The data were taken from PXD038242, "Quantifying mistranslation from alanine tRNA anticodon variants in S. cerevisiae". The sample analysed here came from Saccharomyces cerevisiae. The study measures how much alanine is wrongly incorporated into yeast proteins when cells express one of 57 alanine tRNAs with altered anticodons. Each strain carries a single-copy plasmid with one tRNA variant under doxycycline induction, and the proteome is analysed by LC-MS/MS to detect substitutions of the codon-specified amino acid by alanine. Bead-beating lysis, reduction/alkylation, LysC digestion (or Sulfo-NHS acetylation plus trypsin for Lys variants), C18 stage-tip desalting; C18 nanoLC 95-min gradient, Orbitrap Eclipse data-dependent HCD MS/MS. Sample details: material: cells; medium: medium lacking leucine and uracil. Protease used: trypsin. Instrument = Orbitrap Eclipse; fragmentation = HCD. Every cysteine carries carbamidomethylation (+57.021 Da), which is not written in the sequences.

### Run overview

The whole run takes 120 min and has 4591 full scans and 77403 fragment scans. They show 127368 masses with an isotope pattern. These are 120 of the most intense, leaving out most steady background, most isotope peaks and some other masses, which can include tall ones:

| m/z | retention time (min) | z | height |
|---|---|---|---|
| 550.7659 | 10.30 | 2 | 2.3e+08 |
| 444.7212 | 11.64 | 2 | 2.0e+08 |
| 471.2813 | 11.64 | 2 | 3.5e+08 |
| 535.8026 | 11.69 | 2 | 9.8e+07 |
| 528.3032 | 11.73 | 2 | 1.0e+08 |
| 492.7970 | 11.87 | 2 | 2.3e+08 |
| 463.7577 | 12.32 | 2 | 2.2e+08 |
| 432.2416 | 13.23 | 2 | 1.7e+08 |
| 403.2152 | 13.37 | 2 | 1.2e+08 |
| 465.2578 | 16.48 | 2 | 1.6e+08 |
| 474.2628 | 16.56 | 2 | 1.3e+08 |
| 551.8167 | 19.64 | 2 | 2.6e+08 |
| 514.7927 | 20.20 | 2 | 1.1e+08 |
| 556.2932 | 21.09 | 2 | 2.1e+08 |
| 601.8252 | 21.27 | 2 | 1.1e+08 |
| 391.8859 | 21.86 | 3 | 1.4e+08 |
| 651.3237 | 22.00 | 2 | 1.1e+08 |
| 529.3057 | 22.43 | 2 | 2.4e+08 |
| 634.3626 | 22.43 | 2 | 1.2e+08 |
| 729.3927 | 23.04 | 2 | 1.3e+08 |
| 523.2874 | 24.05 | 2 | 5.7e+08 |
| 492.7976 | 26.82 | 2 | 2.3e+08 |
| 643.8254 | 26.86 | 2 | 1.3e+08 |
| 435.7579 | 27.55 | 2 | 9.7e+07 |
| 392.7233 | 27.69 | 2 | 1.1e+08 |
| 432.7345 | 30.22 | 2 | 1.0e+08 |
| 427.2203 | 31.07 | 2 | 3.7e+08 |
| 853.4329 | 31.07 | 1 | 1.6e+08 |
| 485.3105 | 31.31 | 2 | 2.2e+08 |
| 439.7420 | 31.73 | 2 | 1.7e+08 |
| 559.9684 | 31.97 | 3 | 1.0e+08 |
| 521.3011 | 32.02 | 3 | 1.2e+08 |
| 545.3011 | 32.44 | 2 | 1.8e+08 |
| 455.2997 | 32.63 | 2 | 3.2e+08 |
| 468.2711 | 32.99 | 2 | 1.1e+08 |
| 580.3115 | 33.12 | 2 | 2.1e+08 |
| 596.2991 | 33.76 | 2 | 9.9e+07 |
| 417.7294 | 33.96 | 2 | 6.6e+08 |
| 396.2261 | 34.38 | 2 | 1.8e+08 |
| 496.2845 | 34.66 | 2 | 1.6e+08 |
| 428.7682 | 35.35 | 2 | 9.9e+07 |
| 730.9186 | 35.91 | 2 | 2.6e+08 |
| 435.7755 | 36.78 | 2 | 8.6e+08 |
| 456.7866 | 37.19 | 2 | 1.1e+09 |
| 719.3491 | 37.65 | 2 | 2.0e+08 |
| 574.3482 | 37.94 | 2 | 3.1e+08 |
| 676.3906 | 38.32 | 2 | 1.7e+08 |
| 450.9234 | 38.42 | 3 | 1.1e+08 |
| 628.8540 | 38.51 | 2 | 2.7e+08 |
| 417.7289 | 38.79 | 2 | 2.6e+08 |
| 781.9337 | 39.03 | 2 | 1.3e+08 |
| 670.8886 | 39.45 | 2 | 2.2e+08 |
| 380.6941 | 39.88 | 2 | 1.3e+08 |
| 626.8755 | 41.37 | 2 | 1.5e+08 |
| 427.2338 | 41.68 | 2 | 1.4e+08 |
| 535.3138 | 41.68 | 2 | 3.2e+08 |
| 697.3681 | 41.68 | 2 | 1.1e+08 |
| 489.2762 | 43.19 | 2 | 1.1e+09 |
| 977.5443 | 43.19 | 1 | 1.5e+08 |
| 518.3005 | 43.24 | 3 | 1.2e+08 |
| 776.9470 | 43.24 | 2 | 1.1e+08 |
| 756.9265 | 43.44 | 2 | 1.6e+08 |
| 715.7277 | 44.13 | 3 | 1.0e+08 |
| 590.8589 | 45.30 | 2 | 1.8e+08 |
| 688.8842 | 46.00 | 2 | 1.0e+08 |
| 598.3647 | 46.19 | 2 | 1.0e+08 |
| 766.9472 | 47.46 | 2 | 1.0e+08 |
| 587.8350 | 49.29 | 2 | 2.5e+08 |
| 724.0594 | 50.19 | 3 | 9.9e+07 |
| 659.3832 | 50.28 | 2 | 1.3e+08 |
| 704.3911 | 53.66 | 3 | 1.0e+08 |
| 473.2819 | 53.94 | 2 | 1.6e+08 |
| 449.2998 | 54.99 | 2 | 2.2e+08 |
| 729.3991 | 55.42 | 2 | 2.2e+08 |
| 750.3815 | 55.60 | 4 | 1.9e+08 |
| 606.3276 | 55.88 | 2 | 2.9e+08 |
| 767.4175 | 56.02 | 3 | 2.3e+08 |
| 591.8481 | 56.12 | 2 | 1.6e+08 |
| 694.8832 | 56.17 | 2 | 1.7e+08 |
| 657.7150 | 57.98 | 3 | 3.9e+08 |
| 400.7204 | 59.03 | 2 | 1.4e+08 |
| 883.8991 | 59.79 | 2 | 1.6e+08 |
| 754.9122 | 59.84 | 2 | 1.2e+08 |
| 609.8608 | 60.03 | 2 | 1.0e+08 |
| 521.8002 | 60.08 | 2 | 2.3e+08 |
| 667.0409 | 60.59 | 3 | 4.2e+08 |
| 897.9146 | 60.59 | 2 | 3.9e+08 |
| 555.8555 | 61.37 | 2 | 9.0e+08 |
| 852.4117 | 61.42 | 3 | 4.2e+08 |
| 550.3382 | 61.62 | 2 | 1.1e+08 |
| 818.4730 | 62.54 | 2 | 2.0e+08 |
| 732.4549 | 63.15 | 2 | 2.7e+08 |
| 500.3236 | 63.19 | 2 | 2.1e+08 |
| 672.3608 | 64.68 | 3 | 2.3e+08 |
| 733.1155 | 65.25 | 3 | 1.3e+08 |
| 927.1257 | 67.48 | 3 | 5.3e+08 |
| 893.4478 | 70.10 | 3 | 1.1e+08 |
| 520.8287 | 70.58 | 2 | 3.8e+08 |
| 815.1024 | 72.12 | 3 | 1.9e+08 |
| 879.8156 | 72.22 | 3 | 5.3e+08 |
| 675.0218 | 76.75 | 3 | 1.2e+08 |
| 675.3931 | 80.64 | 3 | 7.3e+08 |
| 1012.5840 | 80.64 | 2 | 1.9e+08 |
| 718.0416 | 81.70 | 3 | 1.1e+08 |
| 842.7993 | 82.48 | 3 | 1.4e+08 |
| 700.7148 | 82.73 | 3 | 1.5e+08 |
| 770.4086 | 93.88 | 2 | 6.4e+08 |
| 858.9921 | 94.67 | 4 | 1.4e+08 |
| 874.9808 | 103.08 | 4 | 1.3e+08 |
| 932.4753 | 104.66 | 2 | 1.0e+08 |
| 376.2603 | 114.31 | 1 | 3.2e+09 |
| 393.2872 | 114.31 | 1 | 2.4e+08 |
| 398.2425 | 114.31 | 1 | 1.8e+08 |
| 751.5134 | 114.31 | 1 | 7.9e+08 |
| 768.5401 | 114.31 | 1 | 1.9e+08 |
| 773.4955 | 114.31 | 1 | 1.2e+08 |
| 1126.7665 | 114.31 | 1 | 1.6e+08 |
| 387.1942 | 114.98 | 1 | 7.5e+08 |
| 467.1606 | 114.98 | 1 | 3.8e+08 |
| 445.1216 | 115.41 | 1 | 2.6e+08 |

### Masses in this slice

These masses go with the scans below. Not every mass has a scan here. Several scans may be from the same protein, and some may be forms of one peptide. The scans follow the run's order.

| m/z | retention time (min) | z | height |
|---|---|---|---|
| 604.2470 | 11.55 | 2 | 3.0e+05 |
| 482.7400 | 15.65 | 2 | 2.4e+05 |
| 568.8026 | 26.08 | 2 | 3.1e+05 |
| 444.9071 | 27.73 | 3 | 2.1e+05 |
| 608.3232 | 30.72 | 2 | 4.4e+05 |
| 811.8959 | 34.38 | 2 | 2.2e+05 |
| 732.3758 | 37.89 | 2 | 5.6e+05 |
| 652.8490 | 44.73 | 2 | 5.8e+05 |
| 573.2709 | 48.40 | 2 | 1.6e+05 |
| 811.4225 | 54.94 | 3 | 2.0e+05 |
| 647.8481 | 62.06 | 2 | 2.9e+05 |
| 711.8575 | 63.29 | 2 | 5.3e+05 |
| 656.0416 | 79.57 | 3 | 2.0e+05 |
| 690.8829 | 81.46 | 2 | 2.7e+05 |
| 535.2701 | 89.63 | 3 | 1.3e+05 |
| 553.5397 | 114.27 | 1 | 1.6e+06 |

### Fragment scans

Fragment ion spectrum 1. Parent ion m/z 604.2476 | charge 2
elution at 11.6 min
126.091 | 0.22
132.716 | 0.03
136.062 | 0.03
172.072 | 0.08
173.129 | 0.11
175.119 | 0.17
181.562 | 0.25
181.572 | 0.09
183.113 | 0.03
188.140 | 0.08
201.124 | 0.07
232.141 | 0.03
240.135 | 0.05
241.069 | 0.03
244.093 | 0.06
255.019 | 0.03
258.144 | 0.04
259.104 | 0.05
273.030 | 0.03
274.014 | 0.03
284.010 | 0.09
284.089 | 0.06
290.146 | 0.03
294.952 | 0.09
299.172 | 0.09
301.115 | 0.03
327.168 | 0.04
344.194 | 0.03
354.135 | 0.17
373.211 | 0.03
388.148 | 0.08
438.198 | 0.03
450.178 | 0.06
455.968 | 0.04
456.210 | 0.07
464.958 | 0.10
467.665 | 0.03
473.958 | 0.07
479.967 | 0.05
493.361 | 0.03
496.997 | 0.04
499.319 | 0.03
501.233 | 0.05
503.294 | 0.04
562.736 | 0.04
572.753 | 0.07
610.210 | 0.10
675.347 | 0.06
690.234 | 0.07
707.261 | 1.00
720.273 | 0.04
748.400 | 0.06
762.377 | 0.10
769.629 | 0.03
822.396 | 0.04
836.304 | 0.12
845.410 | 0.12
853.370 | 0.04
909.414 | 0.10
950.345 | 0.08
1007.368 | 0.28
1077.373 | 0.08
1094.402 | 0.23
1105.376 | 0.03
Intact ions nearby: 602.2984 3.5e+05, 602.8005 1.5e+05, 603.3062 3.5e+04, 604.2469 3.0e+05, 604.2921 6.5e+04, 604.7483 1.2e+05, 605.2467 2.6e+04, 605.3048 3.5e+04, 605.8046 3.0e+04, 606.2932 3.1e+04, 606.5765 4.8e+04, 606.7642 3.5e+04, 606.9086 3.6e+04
Top hit: LSGNEPCCDR 99%
Explained peaks: {"y1": 175.119, "y2": 290.146, "y3": 450.178, "y4": 610.210, "y5": 707.261, "y5++": 354.135, "y6": 836.304, "y7": 950.345, "y8": 1007.368, "y9": 1094.402, "b2": 201.124, "b3": 258.144, "b5": 501.233, "y5-NH3": 690.234, "y9-NH3": 1077.373, "b2-H2O": 183.113, "b3-H2O": 240.135, "a2": 173.129, "internal GN": 172.072, "internal NE": 244.093, "internal SGN": 259.104, "internal GNE": 301.115, "internal SGNE": 388.148}

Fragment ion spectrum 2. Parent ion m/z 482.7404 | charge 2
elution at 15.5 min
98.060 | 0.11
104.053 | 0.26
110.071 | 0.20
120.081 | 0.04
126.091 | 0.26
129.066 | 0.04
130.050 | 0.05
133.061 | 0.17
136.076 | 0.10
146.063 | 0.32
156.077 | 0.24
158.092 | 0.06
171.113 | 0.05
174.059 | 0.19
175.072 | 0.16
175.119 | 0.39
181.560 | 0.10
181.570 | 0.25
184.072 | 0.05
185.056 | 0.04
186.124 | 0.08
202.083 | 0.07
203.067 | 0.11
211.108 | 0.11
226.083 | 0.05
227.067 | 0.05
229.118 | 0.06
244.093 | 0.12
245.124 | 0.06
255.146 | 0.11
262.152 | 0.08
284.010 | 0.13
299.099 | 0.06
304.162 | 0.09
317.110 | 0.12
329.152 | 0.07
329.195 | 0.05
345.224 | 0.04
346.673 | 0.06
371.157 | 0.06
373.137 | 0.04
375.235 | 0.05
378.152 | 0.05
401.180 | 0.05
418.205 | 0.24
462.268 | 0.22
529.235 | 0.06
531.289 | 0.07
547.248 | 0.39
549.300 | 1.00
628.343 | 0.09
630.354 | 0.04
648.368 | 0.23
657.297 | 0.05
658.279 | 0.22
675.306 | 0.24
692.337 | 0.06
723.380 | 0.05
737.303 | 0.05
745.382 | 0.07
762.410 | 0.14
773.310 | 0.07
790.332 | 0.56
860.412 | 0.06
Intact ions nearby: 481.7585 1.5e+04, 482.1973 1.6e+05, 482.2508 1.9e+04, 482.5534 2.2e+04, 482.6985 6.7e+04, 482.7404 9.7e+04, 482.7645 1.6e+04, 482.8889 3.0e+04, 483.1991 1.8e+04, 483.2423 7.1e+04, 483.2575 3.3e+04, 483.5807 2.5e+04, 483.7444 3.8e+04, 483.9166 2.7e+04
Top hit: DSNVSSLSR 99%
Explained peaks: {"y1": 175.119, "y2": 262.152, "y3": 375.235, "y4": 462.268, "y5": 549.300, "y6": 648.368, "y7": 762.410, "b2": 203.067, "b3": 317.110, "y1-NH3": 158.092, "y2-NH3": 245.124, "y5-H2O": 531.289, "y6-H2O": 630.354, "y7-NH3": 745.382, "b2-H2O": 185.056, "b3-H2O": 299.099, "a2": 175.072}

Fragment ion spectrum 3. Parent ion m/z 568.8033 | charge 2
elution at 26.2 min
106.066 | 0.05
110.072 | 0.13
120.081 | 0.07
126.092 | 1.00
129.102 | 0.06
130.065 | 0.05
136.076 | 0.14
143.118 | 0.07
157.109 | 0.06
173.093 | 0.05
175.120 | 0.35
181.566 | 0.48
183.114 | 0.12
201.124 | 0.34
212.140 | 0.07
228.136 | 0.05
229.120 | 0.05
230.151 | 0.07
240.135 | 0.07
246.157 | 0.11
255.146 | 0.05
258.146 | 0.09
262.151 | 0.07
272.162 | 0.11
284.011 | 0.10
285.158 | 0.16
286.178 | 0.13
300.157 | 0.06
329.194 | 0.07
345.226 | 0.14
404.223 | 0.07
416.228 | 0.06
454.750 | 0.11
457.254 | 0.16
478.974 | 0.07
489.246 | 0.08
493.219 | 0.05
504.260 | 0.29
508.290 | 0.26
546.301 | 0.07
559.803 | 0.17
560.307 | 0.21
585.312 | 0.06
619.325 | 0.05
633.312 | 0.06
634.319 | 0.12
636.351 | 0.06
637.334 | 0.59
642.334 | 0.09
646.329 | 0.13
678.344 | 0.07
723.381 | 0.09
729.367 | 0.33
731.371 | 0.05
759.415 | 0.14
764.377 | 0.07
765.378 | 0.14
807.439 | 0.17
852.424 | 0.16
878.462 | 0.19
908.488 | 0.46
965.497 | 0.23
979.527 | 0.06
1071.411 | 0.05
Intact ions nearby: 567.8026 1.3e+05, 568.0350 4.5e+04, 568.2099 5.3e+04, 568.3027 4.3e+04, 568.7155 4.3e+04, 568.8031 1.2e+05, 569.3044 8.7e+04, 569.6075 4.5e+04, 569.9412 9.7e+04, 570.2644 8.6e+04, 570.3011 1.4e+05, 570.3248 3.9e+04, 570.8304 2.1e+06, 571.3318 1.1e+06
Top hit: EVTK[Acetyl]EYVAR 99%
Explained peaks: {"y1": 175.120, "y2": 246.157, "y3": 345.226, "y4": 508.290, "y5": 637.334, "y6": 807.439, "y6++": 404.223, "y7": 908.488, "y7++": 454.750, "b2": 229.120, "y1-H2O": 157.109, "y5-H2O": 619.325, "a2": 201.124, "precursor-H2O++": 559.803, "immonium K(ac)-NH3": 126.092, "immonium Y": 136.076, "immonium K(ac)": 143.118, "precursor-H2O++ isotope": 560.307}

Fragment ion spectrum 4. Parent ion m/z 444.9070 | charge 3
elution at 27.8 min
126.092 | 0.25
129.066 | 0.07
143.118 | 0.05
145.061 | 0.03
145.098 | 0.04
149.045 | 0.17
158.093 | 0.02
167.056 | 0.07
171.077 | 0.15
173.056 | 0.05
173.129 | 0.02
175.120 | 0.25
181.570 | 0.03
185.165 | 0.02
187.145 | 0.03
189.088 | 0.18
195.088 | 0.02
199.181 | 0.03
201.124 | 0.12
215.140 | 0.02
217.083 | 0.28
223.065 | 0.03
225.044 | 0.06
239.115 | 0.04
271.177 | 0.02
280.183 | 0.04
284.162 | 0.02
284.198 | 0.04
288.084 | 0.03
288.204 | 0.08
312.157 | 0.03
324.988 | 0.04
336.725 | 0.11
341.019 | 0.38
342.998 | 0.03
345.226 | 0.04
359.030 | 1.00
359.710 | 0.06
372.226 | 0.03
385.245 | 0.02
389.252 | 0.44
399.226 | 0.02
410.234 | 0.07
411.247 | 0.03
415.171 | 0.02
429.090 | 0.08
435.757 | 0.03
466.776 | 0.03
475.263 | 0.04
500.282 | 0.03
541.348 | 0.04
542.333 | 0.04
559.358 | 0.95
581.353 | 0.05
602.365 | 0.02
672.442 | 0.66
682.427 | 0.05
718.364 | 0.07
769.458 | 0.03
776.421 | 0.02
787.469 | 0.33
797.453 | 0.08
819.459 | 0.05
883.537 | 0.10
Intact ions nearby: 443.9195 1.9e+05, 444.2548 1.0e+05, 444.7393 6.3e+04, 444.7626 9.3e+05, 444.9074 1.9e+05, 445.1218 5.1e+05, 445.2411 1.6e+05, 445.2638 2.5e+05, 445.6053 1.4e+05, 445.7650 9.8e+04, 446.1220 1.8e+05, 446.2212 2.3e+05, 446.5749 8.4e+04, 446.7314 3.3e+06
Top hit: DGDLITHK[Acetyl]VHR 90%
Explained peaks: {"y1": 175.120, "y3": 411.247, "y4": 581.353, "y5++": 359.710, "y6": 819.459, "y6++": 410.234, "y7++": 466.776, "b2": 173.056, "b3": 288.084, "y1-NH3": 158.093, "a2": 145.061, "immonium K(ac)-NH3": 126.092, "immonium K(ac)": 143.118}

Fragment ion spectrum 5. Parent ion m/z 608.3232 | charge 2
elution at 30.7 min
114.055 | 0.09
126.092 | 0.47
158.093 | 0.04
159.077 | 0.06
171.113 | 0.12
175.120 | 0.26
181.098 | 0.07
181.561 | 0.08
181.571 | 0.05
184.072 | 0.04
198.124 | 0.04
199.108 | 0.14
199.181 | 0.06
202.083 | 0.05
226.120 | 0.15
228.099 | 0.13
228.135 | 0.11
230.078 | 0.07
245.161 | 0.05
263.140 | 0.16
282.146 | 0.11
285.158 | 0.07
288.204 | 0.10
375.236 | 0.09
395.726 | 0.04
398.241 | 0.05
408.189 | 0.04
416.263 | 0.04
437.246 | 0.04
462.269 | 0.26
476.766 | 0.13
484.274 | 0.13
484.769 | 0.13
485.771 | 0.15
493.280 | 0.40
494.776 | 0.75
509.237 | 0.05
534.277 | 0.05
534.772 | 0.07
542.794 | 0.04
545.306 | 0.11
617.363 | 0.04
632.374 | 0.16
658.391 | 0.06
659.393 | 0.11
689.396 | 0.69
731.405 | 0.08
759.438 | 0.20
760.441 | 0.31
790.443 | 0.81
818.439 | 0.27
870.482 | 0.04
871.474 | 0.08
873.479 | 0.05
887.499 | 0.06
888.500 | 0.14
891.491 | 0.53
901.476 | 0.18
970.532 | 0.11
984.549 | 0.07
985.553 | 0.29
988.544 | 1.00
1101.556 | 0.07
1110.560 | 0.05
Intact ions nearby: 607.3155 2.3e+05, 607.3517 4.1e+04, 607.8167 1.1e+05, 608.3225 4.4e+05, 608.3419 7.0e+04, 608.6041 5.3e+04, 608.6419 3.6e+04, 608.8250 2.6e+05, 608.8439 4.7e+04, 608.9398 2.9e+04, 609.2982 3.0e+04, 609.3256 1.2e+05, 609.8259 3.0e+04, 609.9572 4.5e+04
Top hit: [Acetyl]-ANPTTGK[Acetyl]SSIR 99%
Explained peaks: {"y1": 175.120, "y2": 288.204, "y3": 375.236, "y4": 462.269, "y5": 632.374, "y6": 689.396, "y7": 790.443, "y7++": 395.726, "y8": 891.491, "y9": 988.544, "y9++": 494.776, "b1": 114.055, "b2": 228.099, "y1-NH3": 158.093, "y8-H2O": 873.479, "y8-H2O++": 437.246, "y9-H2O": 970.532, "y9-H2O++": 485.771, "y10-H2O++": 542.794, "b4-H2O": 408.189, "b5-H2O": 509.237, "internal TG": 159.077, "internal PT-CO": 171.113, "internal PT-H2O": 181.098, "internal PT": 199.108, "internal GK[Acetyl]": 228.135, "immonium K(ac)-NH3": 126.092}

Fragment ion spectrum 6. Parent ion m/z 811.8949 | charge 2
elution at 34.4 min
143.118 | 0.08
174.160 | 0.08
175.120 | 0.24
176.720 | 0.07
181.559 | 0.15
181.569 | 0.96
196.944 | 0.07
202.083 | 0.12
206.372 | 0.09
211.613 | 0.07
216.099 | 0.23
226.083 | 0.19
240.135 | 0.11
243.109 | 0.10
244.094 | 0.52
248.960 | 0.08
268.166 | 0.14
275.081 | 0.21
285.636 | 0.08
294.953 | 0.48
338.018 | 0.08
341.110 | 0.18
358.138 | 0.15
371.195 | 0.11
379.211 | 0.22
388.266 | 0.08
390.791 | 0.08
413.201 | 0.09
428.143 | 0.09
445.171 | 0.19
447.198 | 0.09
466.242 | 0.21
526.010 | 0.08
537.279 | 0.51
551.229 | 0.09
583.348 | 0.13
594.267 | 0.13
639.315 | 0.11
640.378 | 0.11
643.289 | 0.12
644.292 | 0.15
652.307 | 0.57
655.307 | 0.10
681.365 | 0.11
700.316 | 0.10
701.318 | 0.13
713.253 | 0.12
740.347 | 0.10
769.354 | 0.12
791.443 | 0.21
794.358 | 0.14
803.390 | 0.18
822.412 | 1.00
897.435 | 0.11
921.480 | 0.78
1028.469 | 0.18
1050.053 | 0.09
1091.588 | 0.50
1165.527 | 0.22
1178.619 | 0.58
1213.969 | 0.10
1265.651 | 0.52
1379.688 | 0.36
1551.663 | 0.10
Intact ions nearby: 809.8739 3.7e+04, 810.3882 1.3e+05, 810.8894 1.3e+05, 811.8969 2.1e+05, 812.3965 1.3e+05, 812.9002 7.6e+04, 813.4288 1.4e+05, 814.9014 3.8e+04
Top hit: NENSSK[Acetyl]VK[Acetyl]DASGFR 90%
Explained peaks: {"y1": 175.120, "y3": 379.211, "y4": 466.242, "y5": 537.279, "y6": 652.307, "y7": 822.412, "y8": 921.480, "y9": 1091.588, "y10": 1178.619, "y11": 1265.651, "y12": 1379.688, "b2": 244.094, "b3": 358.138, "b4": 445.171, "b2-H2O": 226.083, "b3-NH3": 341.110, "b4-NH3": 428.143, "a2": 216.099, "internal NS": 202.083, "immonium K(ac)": 143.118}

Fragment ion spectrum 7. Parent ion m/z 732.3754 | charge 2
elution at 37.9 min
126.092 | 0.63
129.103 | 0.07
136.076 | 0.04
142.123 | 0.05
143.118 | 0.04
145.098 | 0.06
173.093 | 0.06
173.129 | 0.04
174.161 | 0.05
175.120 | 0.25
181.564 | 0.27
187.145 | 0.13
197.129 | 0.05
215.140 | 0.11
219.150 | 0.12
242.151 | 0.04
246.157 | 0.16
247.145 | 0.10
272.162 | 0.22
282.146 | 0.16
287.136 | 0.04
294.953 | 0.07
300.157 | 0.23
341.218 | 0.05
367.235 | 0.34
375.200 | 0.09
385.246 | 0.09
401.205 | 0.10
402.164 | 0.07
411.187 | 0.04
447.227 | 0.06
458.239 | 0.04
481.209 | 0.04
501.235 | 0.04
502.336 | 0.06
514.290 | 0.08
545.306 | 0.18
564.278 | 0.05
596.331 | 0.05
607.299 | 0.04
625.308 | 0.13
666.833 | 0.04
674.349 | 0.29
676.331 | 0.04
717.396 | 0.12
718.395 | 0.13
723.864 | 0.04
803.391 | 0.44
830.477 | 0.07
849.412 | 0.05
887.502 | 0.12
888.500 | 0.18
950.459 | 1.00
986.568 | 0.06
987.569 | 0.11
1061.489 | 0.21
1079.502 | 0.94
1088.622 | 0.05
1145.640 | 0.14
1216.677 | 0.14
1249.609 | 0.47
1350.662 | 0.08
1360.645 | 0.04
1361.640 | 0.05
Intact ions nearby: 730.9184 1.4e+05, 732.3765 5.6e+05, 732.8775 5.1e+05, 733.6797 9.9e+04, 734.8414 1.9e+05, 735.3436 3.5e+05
Top hit: LTK[Acetyl]EFEEK[Acetyl]EAR 90%
Explained peaks: {"y1": 175.120, "y2": 246.157, "y3": 375.200, "y4": 545.306, "y5": 674.349, "y6": 803.391, "y7": 950.459, "y8": 1079.502, "y9": 1249.609, "y9++": 625.308, "y10": 1350.662, "b2": 215.140, "b3": 385.246, "b4": 514.290, "y8-H2O": 1061.489, "y10-H2O++": 666.833, "b2-H2O": 197.129, "b3-H2O": 367.235, "a2": 187.145, "precursor-NH3++": 723.864, "internal TK[Acetyl]": 272.162, "internal K[Acetyl]E-H2O": 282.146, "internal K[Acetyl]E": 300.157, "internal TK[Acetyl]E": 401.205, "internal K[Acetyl]EF": 447.227, "immonium K(ac)-NH3": 126.092, "immonium K(ac)": 143.118}

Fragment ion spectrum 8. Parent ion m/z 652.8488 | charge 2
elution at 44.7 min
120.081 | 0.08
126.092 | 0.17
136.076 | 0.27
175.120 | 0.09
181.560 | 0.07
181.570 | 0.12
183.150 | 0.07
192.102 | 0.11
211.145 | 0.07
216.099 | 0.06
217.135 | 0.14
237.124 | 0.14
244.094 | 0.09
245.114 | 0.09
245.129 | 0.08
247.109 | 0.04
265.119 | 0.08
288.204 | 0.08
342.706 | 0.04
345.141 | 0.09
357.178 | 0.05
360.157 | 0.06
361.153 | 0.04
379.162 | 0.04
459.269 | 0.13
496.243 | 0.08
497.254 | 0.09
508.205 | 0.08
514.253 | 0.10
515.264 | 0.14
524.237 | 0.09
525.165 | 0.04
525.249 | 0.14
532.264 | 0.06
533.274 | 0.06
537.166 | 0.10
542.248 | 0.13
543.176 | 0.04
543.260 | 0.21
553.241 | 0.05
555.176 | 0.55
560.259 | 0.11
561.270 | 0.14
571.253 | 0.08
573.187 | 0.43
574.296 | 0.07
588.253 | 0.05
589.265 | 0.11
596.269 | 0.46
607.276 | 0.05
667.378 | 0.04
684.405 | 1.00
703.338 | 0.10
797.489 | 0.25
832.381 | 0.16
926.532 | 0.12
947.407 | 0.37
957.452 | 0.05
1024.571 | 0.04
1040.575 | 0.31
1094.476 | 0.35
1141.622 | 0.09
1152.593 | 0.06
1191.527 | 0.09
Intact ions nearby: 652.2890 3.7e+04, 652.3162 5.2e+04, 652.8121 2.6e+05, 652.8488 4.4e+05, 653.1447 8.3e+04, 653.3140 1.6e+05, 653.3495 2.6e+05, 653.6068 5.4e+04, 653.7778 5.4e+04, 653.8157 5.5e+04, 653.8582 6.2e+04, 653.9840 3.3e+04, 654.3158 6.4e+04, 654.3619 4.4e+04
Top hit: YTNELPK[Acetyl]ELR 99%
Explained peaks: {"y1": 175.120, "y2": 288.204, "y5": 684.405, "y5++": 342.706, "y6": 797.489, "y7": 926.532, "y8": 1040.575, "y9": 1141.622, "b2": 265.119, "b3": 379.162, "b4": 508.205, "y5-NH3": 667.378, "b2-H2O": 247.109, "b3-H2O": 361.153, "a2": 237.124, "internal TNE": 345.141, "internal NEL": 357.178, "immonium K(ac)-NH3": 126.092, "immonium Y": 136.076}
Looks chimeric with: LPFDEEDGNIR/2 at m/z 652.81, with b2 211.145, y4 459.269, y5 574.296, y6 703.338, y7 832.381, y8 947.407, y9 1094.476, y10 1191.527

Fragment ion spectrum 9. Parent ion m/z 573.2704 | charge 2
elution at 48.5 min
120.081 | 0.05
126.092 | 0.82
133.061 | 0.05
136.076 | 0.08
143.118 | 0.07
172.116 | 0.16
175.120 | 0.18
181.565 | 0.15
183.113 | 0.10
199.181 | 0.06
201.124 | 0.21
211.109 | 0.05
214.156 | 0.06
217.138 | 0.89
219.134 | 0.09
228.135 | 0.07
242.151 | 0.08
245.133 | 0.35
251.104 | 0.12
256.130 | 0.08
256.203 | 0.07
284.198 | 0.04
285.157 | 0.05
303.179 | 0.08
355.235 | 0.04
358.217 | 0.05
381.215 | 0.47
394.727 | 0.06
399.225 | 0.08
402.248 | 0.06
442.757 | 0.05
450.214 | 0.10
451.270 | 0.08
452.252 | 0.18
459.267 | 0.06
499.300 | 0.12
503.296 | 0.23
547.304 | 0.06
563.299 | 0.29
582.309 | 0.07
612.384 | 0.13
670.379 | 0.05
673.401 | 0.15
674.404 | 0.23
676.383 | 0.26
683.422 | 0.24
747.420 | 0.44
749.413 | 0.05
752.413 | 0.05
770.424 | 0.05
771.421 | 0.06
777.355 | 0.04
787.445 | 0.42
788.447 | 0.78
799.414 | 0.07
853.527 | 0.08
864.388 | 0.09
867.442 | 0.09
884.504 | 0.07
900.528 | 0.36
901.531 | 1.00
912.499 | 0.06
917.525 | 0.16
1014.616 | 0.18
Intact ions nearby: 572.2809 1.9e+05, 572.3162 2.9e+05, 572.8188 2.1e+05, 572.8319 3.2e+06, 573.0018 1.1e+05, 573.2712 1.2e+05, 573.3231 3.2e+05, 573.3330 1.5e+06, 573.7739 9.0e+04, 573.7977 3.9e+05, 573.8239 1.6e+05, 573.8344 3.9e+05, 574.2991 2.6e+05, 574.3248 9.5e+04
Top hit: DYDK[Acetyl]YLMR 70%
Explained peaks: {"y1": 175.120, "y4": 582.309, "y5": 752.413, "y6": 867.442, "a2": 251.104, "immonium K(ac)-NH3": 126.092, "immonium Y": 136.076, "immonium K(ac)": 143.118}

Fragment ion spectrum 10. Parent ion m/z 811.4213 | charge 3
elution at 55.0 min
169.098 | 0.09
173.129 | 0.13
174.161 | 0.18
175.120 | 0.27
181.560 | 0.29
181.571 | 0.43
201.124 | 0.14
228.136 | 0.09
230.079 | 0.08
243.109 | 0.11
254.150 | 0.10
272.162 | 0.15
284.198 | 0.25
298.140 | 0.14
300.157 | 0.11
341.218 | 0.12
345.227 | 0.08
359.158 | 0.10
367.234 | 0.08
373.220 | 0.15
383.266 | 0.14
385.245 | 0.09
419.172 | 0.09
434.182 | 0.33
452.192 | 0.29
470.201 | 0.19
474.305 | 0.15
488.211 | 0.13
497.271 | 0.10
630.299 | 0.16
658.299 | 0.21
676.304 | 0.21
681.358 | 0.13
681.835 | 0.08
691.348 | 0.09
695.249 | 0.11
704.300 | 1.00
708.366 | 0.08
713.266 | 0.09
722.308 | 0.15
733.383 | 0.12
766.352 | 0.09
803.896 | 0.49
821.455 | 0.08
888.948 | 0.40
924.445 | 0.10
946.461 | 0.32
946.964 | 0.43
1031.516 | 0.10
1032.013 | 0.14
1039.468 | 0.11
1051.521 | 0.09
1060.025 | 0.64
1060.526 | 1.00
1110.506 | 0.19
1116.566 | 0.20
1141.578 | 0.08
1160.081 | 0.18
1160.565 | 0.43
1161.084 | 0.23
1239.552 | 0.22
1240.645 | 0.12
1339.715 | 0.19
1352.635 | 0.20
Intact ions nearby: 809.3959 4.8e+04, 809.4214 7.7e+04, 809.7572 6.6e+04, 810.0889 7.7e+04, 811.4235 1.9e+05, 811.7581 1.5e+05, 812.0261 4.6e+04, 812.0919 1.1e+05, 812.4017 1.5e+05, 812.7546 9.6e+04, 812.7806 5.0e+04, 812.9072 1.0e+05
Top hit: LSIGK[Acetyl]DK[Acetyl]PFREENTGSDSLVR 90%
Explained peaks: {"y1": 175.120, "y4": 474.305, "y7": 733.383, "y12++": 681.835, "y14++": 803.896, "y15++": 888.948, "y16++": 946.461, "y17++": 1031.516, "y18++": 1060.025, "y19++": 1116.566, "y20++": 1160.081, "b2": 201.124, "y18-NH3++": 1051.521, "a2": 173.129, "internal IGK[Acetyl]": 341.218, "y16++ isotope": 946.964, "y17++ isotope": 1032.013, "y18++ isotope": 1060.526}

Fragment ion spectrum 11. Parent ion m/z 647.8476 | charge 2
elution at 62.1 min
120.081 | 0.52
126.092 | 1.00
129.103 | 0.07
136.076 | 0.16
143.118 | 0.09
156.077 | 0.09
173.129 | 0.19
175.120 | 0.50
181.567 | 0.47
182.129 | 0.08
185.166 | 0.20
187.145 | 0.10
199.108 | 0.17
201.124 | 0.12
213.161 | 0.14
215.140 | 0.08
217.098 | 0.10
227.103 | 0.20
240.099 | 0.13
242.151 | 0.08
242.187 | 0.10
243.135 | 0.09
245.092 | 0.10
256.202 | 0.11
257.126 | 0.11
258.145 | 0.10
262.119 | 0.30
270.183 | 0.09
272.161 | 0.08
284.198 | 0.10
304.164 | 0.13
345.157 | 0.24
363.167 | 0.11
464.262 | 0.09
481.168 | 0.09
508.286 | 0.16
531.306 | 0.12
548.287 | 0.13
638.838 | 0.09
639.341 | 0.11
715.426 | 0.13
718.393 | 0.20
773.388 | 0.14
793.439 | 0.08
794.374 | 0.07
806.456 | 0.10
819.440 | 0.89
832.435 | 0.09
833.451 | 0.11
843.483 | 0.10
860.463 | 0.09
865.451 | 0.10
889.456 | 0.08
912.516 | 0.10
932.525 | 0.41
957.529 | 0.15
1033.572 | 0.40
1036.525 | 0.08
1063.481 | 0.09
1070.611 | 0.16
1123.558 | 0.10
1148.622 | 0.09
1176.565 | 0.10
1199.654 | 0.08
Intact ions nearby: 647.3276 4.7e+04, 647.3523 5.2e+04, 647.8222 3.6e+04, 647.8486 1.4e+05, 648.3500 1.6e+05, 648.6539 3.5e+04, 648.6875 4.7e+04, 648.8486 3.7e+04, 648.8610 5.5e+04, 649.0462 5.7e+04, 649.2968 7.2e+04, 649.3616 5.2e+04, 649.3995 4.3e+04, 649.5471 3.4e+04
Top hit: FNTITK[Acetyl]MLER 99%
Explained peaks: {"y1": 175.120, "y2": 304.164, "y4": 548.287, "y5": 718.393, "y6": 819.440, "y7": 932.525, "y8": 1033.572, "b2": 262.119, "b3": 363.167, "y8-H2O++": 508.286, "b2-NH3": 245.092, "b3-H2O": 345.157, "precursor-H2O++": 638.838, "immonium F": 120.081, "immonium K(ac)-NH3": 126.092, "immonium K(ac)": 143.118, "precursor-H2O++ isotope": 639.341}

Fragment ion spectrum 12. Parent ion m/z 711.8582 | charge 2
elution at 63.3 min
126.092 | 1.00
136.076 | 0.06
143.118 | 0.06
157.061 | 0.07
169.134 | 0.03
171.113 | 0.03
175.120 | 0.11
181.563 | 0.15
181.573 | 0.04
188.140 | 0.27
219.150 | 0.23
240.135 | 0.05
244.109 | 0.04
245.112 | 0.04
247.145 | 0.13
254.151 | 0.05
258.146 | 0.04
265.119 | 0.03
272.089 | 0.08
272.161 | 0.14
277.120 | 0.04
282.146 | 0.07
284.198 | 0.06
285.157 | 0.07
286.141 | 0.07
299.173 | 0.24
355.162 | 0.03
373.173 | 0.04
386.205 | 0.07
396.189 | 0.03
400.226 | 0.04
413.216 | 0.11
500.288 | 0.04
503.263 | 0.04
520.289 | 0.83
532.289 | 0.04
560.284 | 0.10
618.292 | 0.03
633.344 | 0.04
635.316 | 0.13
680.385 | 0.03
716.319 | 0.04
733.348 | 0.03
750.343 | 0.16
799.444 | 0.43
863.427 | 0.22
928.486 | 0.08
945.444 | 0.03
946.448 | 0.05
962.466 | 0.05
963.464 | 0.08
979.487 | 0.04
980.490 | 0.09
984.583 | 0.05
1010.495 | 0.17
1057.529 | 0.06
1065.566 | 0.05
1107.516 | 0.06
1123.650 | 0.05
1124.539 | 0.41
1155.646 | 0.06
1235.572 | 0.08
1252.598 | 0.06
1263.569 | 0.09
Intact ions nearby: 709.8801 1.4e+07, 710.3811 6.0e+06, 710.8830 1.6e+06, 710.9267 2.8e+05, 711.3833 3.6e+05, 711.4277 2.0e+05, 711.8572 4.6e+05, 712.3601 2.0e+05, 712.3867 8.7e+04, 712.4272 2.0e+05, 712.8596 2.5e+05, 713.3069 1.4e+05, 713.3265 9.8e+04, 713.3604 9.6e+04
Top hit: K[Acetyl]QNFLDDPFTR 99%
Explained peaks: {"y1": 175.120, "y4": 520.289, "y5": 635.316, "y6": 750.343, "y7": 863.427, "y8": 1010.495, "y9": 1124.539, "y10": 1252.598, "b2": 299.173, "b3": 413.216, "b4": 560.284, "y4-NH3": 503.263, "y5-NH3": 618.292, "y9-NH3": 1107.516, "y10-NH3": 1235.572, "b2-NH3": 282.146, "b3-NH3": 396.189, "a1": 143.118, "a4": 532.289, "immonium K(ac)-NH3": 126.092}

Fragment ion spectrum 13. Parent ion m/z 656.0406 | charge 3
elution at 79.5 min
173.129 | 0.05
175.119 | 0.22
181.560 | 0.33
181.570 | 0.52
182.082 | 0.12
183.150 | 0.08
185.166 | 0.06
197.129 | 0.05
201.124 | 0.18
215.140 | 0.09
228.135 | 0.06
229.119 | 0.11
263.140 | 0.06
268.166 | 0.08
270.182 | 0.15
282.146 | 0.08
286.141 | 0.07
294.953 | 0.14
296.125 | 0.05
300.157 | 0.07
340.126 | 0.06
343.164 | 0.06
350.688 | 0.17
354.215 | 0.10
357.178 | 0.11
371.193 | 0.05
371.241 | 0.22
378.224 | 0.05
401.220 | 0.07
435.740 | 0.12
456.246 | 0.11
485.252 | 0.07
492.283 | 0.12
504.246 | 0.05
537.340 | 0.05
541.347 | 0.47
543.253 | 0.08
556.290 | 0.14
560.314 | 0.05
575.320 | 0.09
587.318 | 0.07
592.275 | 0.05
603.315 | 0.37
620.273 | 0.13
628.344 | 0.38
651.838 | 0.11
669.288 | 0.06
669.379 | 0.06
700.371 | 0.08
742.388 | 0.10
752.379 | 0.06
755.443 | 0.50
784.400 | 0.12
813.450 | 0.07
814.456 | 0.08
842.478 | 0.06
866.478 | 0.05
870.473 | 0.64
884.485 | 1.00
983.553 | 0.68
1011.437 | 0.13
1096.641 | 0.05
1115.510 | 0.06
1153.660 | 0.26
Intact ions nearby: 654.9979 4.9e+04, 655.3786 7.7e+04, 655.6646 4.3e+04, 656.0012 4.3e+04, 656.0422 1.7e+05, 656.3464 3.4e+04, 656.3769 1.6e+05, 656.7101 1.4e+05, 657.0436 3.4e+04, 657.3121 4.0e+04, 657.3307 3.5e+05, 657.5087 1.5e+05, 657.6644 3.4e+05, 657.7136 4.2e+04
Top hit: VK[Acetyl]GEFPIGIVEVDK[Acetyl]PVR 55%; or [Acetyl]-VKGEFPIGIVEVDK[Acetyl]PVR 15%
Explained peaks for the first candidate: {"y1": 175.119, "y3": 371.241, "y4": 541.347, "y6": 755.443, "y6++": 378.224, "y7": 884.485, "y9": 1096.641, "y10": 1153.660, "b2": 270.182, "b4": 456.246, "b5": 603.315, "b6": 700.371, "b6++": 350.688, "b7": 813.450, "b8": 870.473, "b8++": 435.740, "b9": 983.553, "b9++": 492.283, "y3-NH3": 354.215, "y7-H2O": 866.478, "a5": 575.320, "a8": 842.478, "internal PV": 197.129, "internal VE-CO": 201.124, "internal K[Acetyl]G": 228.135, "internal VE": 229.119, "internal K[Acetyl]P": 268.166, "internal DK[Acetyl]": 286.141, "internal K[Acetyl]GE": 357.178, "internal K[Acetyl]GEF": 504.246}

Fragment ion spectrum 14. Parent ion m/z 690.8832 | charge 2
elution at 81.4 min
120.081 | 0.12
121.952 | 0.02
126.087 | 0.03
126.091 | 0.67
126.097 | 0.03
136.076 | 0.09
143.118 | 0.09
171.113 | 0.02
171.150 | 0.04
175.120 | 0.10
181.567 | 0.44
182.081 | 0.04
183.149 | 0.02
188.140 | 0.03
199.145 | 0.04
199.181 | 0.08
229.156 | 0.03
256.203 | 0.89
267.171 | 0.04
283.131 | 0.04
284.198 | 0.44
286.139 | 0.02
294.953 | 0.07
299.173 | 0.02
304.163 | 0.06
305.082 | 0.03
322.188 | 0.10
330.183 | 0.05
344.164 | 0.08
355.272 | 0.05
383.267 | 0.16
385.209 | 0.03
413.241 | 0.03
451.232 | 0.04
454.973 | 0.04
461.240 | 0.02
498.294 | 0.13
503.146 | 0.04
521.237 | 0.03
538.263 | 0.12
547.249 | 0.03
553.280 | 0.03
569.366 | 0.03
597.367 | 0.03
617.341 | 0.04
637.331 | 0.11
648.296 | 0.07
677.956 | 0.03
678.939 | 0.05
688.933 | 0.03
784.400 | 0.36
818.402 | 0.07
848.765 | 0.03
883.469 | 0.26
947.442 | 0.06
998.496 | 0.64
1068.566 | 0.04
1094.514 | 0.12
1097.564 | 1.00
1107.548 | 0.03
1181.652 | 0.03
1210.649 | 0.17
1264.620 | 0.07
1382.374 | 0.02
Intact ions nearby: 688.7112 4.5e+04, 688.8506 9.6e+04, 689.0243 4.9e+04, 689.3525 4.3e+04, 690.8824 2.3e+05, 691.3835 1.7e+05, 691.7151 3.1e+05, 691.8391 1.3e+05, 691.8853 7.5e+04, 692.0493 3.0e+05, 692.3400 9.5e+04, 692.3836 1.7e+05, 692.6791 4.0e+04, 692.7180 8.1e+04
Top hit: K[Acetyl]LVDVFVSEFR 99%
Explained peaks: {"y1": 175.120, "y2": 322.188, "y3": 451.232, "y4": 538.263, "y5": 637.331, "y6": 784.400, "y7": 883.469, "y8": 998.496, "y9": 1097.564, "y10": 1210.649, "b2": 284.198, "b3": 383.267, "b4": 498.294, "b5": 597.367, "y4-NH3": 521.237, "b2-NH3": 267.171, "a1": 143.118, "a2": 256.203, "a3": 355.272, "a5": 569.366, "internal VDVF": 461.240, "immonium F": 120.081, "immonium K(ac)-NH3": 126.091}

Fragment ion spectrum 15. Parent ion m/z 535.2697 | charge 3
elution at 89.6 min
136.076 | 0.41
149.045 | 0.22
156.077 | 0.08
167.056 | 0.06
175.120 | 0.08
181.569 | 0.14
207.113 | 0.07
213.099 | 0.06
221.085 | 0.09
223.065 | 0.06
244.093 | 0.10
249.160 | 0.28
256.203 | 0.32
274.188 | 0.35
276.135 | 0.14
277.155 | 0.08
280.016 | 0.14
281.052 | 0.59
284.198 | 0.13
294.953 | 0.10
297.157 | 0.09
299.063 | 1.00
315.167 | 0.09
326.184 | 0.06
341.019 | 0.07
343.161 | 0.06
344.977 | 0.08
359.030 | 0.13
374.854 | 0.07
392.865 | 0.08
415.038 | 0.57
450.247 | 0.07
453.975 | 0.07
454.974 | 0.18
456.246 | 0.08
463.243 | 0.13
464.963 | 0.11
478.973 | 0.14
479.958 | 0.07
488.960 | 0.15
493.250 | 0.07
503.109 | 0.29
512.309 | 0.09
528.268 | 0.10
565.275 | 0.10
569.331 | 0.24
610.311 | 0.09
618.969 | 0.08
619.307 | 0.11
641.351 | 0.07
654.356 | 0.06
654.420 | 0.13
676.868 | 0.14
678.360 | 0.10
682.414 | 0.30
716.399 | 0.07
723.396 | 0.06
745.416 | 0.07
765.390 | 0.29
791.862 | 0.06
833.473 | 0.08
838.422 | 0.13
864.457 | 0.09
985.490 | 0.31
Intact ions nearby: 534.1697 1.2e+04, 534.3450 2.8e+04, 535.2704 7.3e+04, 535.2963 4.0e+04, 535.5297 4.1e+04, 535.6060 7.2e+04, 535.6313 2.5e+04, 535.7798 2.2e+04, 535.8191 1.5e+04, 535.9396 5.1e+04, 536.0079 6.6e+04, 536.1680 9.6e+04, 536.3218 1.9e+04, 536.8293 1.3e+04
Top hit: IYADGVFDLFHLGH 99%
Explained peaks: {"y1": 156.077, "y2": 213.099, "y3": 326.184, "y4": 463.243, "y5": 610.311, "y6": 723.396, "y7": 838.422, "y8": 985.490, "y8++": 493.250, "b2": 277.155, "b6": 619.307, "a2": 249.160, "immonium Y": 136.076}

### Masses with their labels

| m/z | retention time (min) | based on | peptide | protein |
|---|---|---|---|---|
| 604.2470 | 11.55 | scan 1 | LSGNEPCCDR | RIB2 |
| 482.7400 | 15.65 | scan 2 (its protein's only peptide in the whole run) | DSNVSSLSR | IMP2' (rests on one peptide) |
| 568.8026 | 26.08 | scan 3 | EVTK[Acetyl]EYVAR | RIB2 |
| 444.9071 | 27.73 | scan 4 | DGDLITHK[Acetyl]VHR | RIB2 |
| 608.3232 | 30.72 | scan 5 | [Acetyl]-ANPTTGK[Acetyl]SSIR | PCT1 |
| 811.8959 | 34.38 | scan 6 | NENSSK[Acetyl]VK[Acetyl]DASGFR | RIB2 |
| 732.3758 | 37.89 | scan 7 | LTK[Acetyl]EFEEK[Acetyl]EAR | PCT1 |
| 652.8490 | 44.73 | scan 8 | YTNELPK[Acetyl]ELR | PCT1 |
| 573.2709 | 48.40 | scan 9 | DYDK[Acetyl]YLMR (uncertain) | PCT1, if the peptide is right |
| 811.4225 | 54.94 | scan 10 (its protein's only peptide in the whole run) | LSIGK[Acetyl]DK[Acetyl]PFREENTGSDSLVR | SRL2 (rests on one peptide) |
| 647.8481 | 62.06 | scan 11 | FNTITK[Acetyl]MLER | RIB2 |
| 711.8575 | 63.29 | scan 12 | K[Acetyl]QNFLDDPFTR | PCT1 |
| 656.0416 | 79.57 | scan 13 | VK[Acetyl]GEFPIGIVEVDK[Acetyl]PVR (uncertain) | RIB2, if the peptide is right |
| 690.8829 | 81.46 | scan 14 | K[Acetyl]LVDVFVSEFR | RIB2 |
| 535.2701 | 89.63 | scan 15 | IYADGVFDLFHLGH | PCT1 |
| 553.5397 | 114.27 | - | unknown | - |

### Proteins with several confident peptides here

- Scans 1, 3, 4, 6, 11 and 14: 6 peptides of Bifunctional protein RIB2 (RIB2, Q12362). These scans cover residues 39-52, 100-110, 141-151, 189-198, 238-246 and 519-528 of its 591 residues. Scan 13 may belong here too.
- Scans 5, 7, 8, 12 and 15: 5 peptides of Choline-phosphate cytidylyltransferase (PCT1, P13259). These scans cover residues 2-12, 66-86, 106-119 and 329-339 of its 424 residues. Scan 9 may belong here too.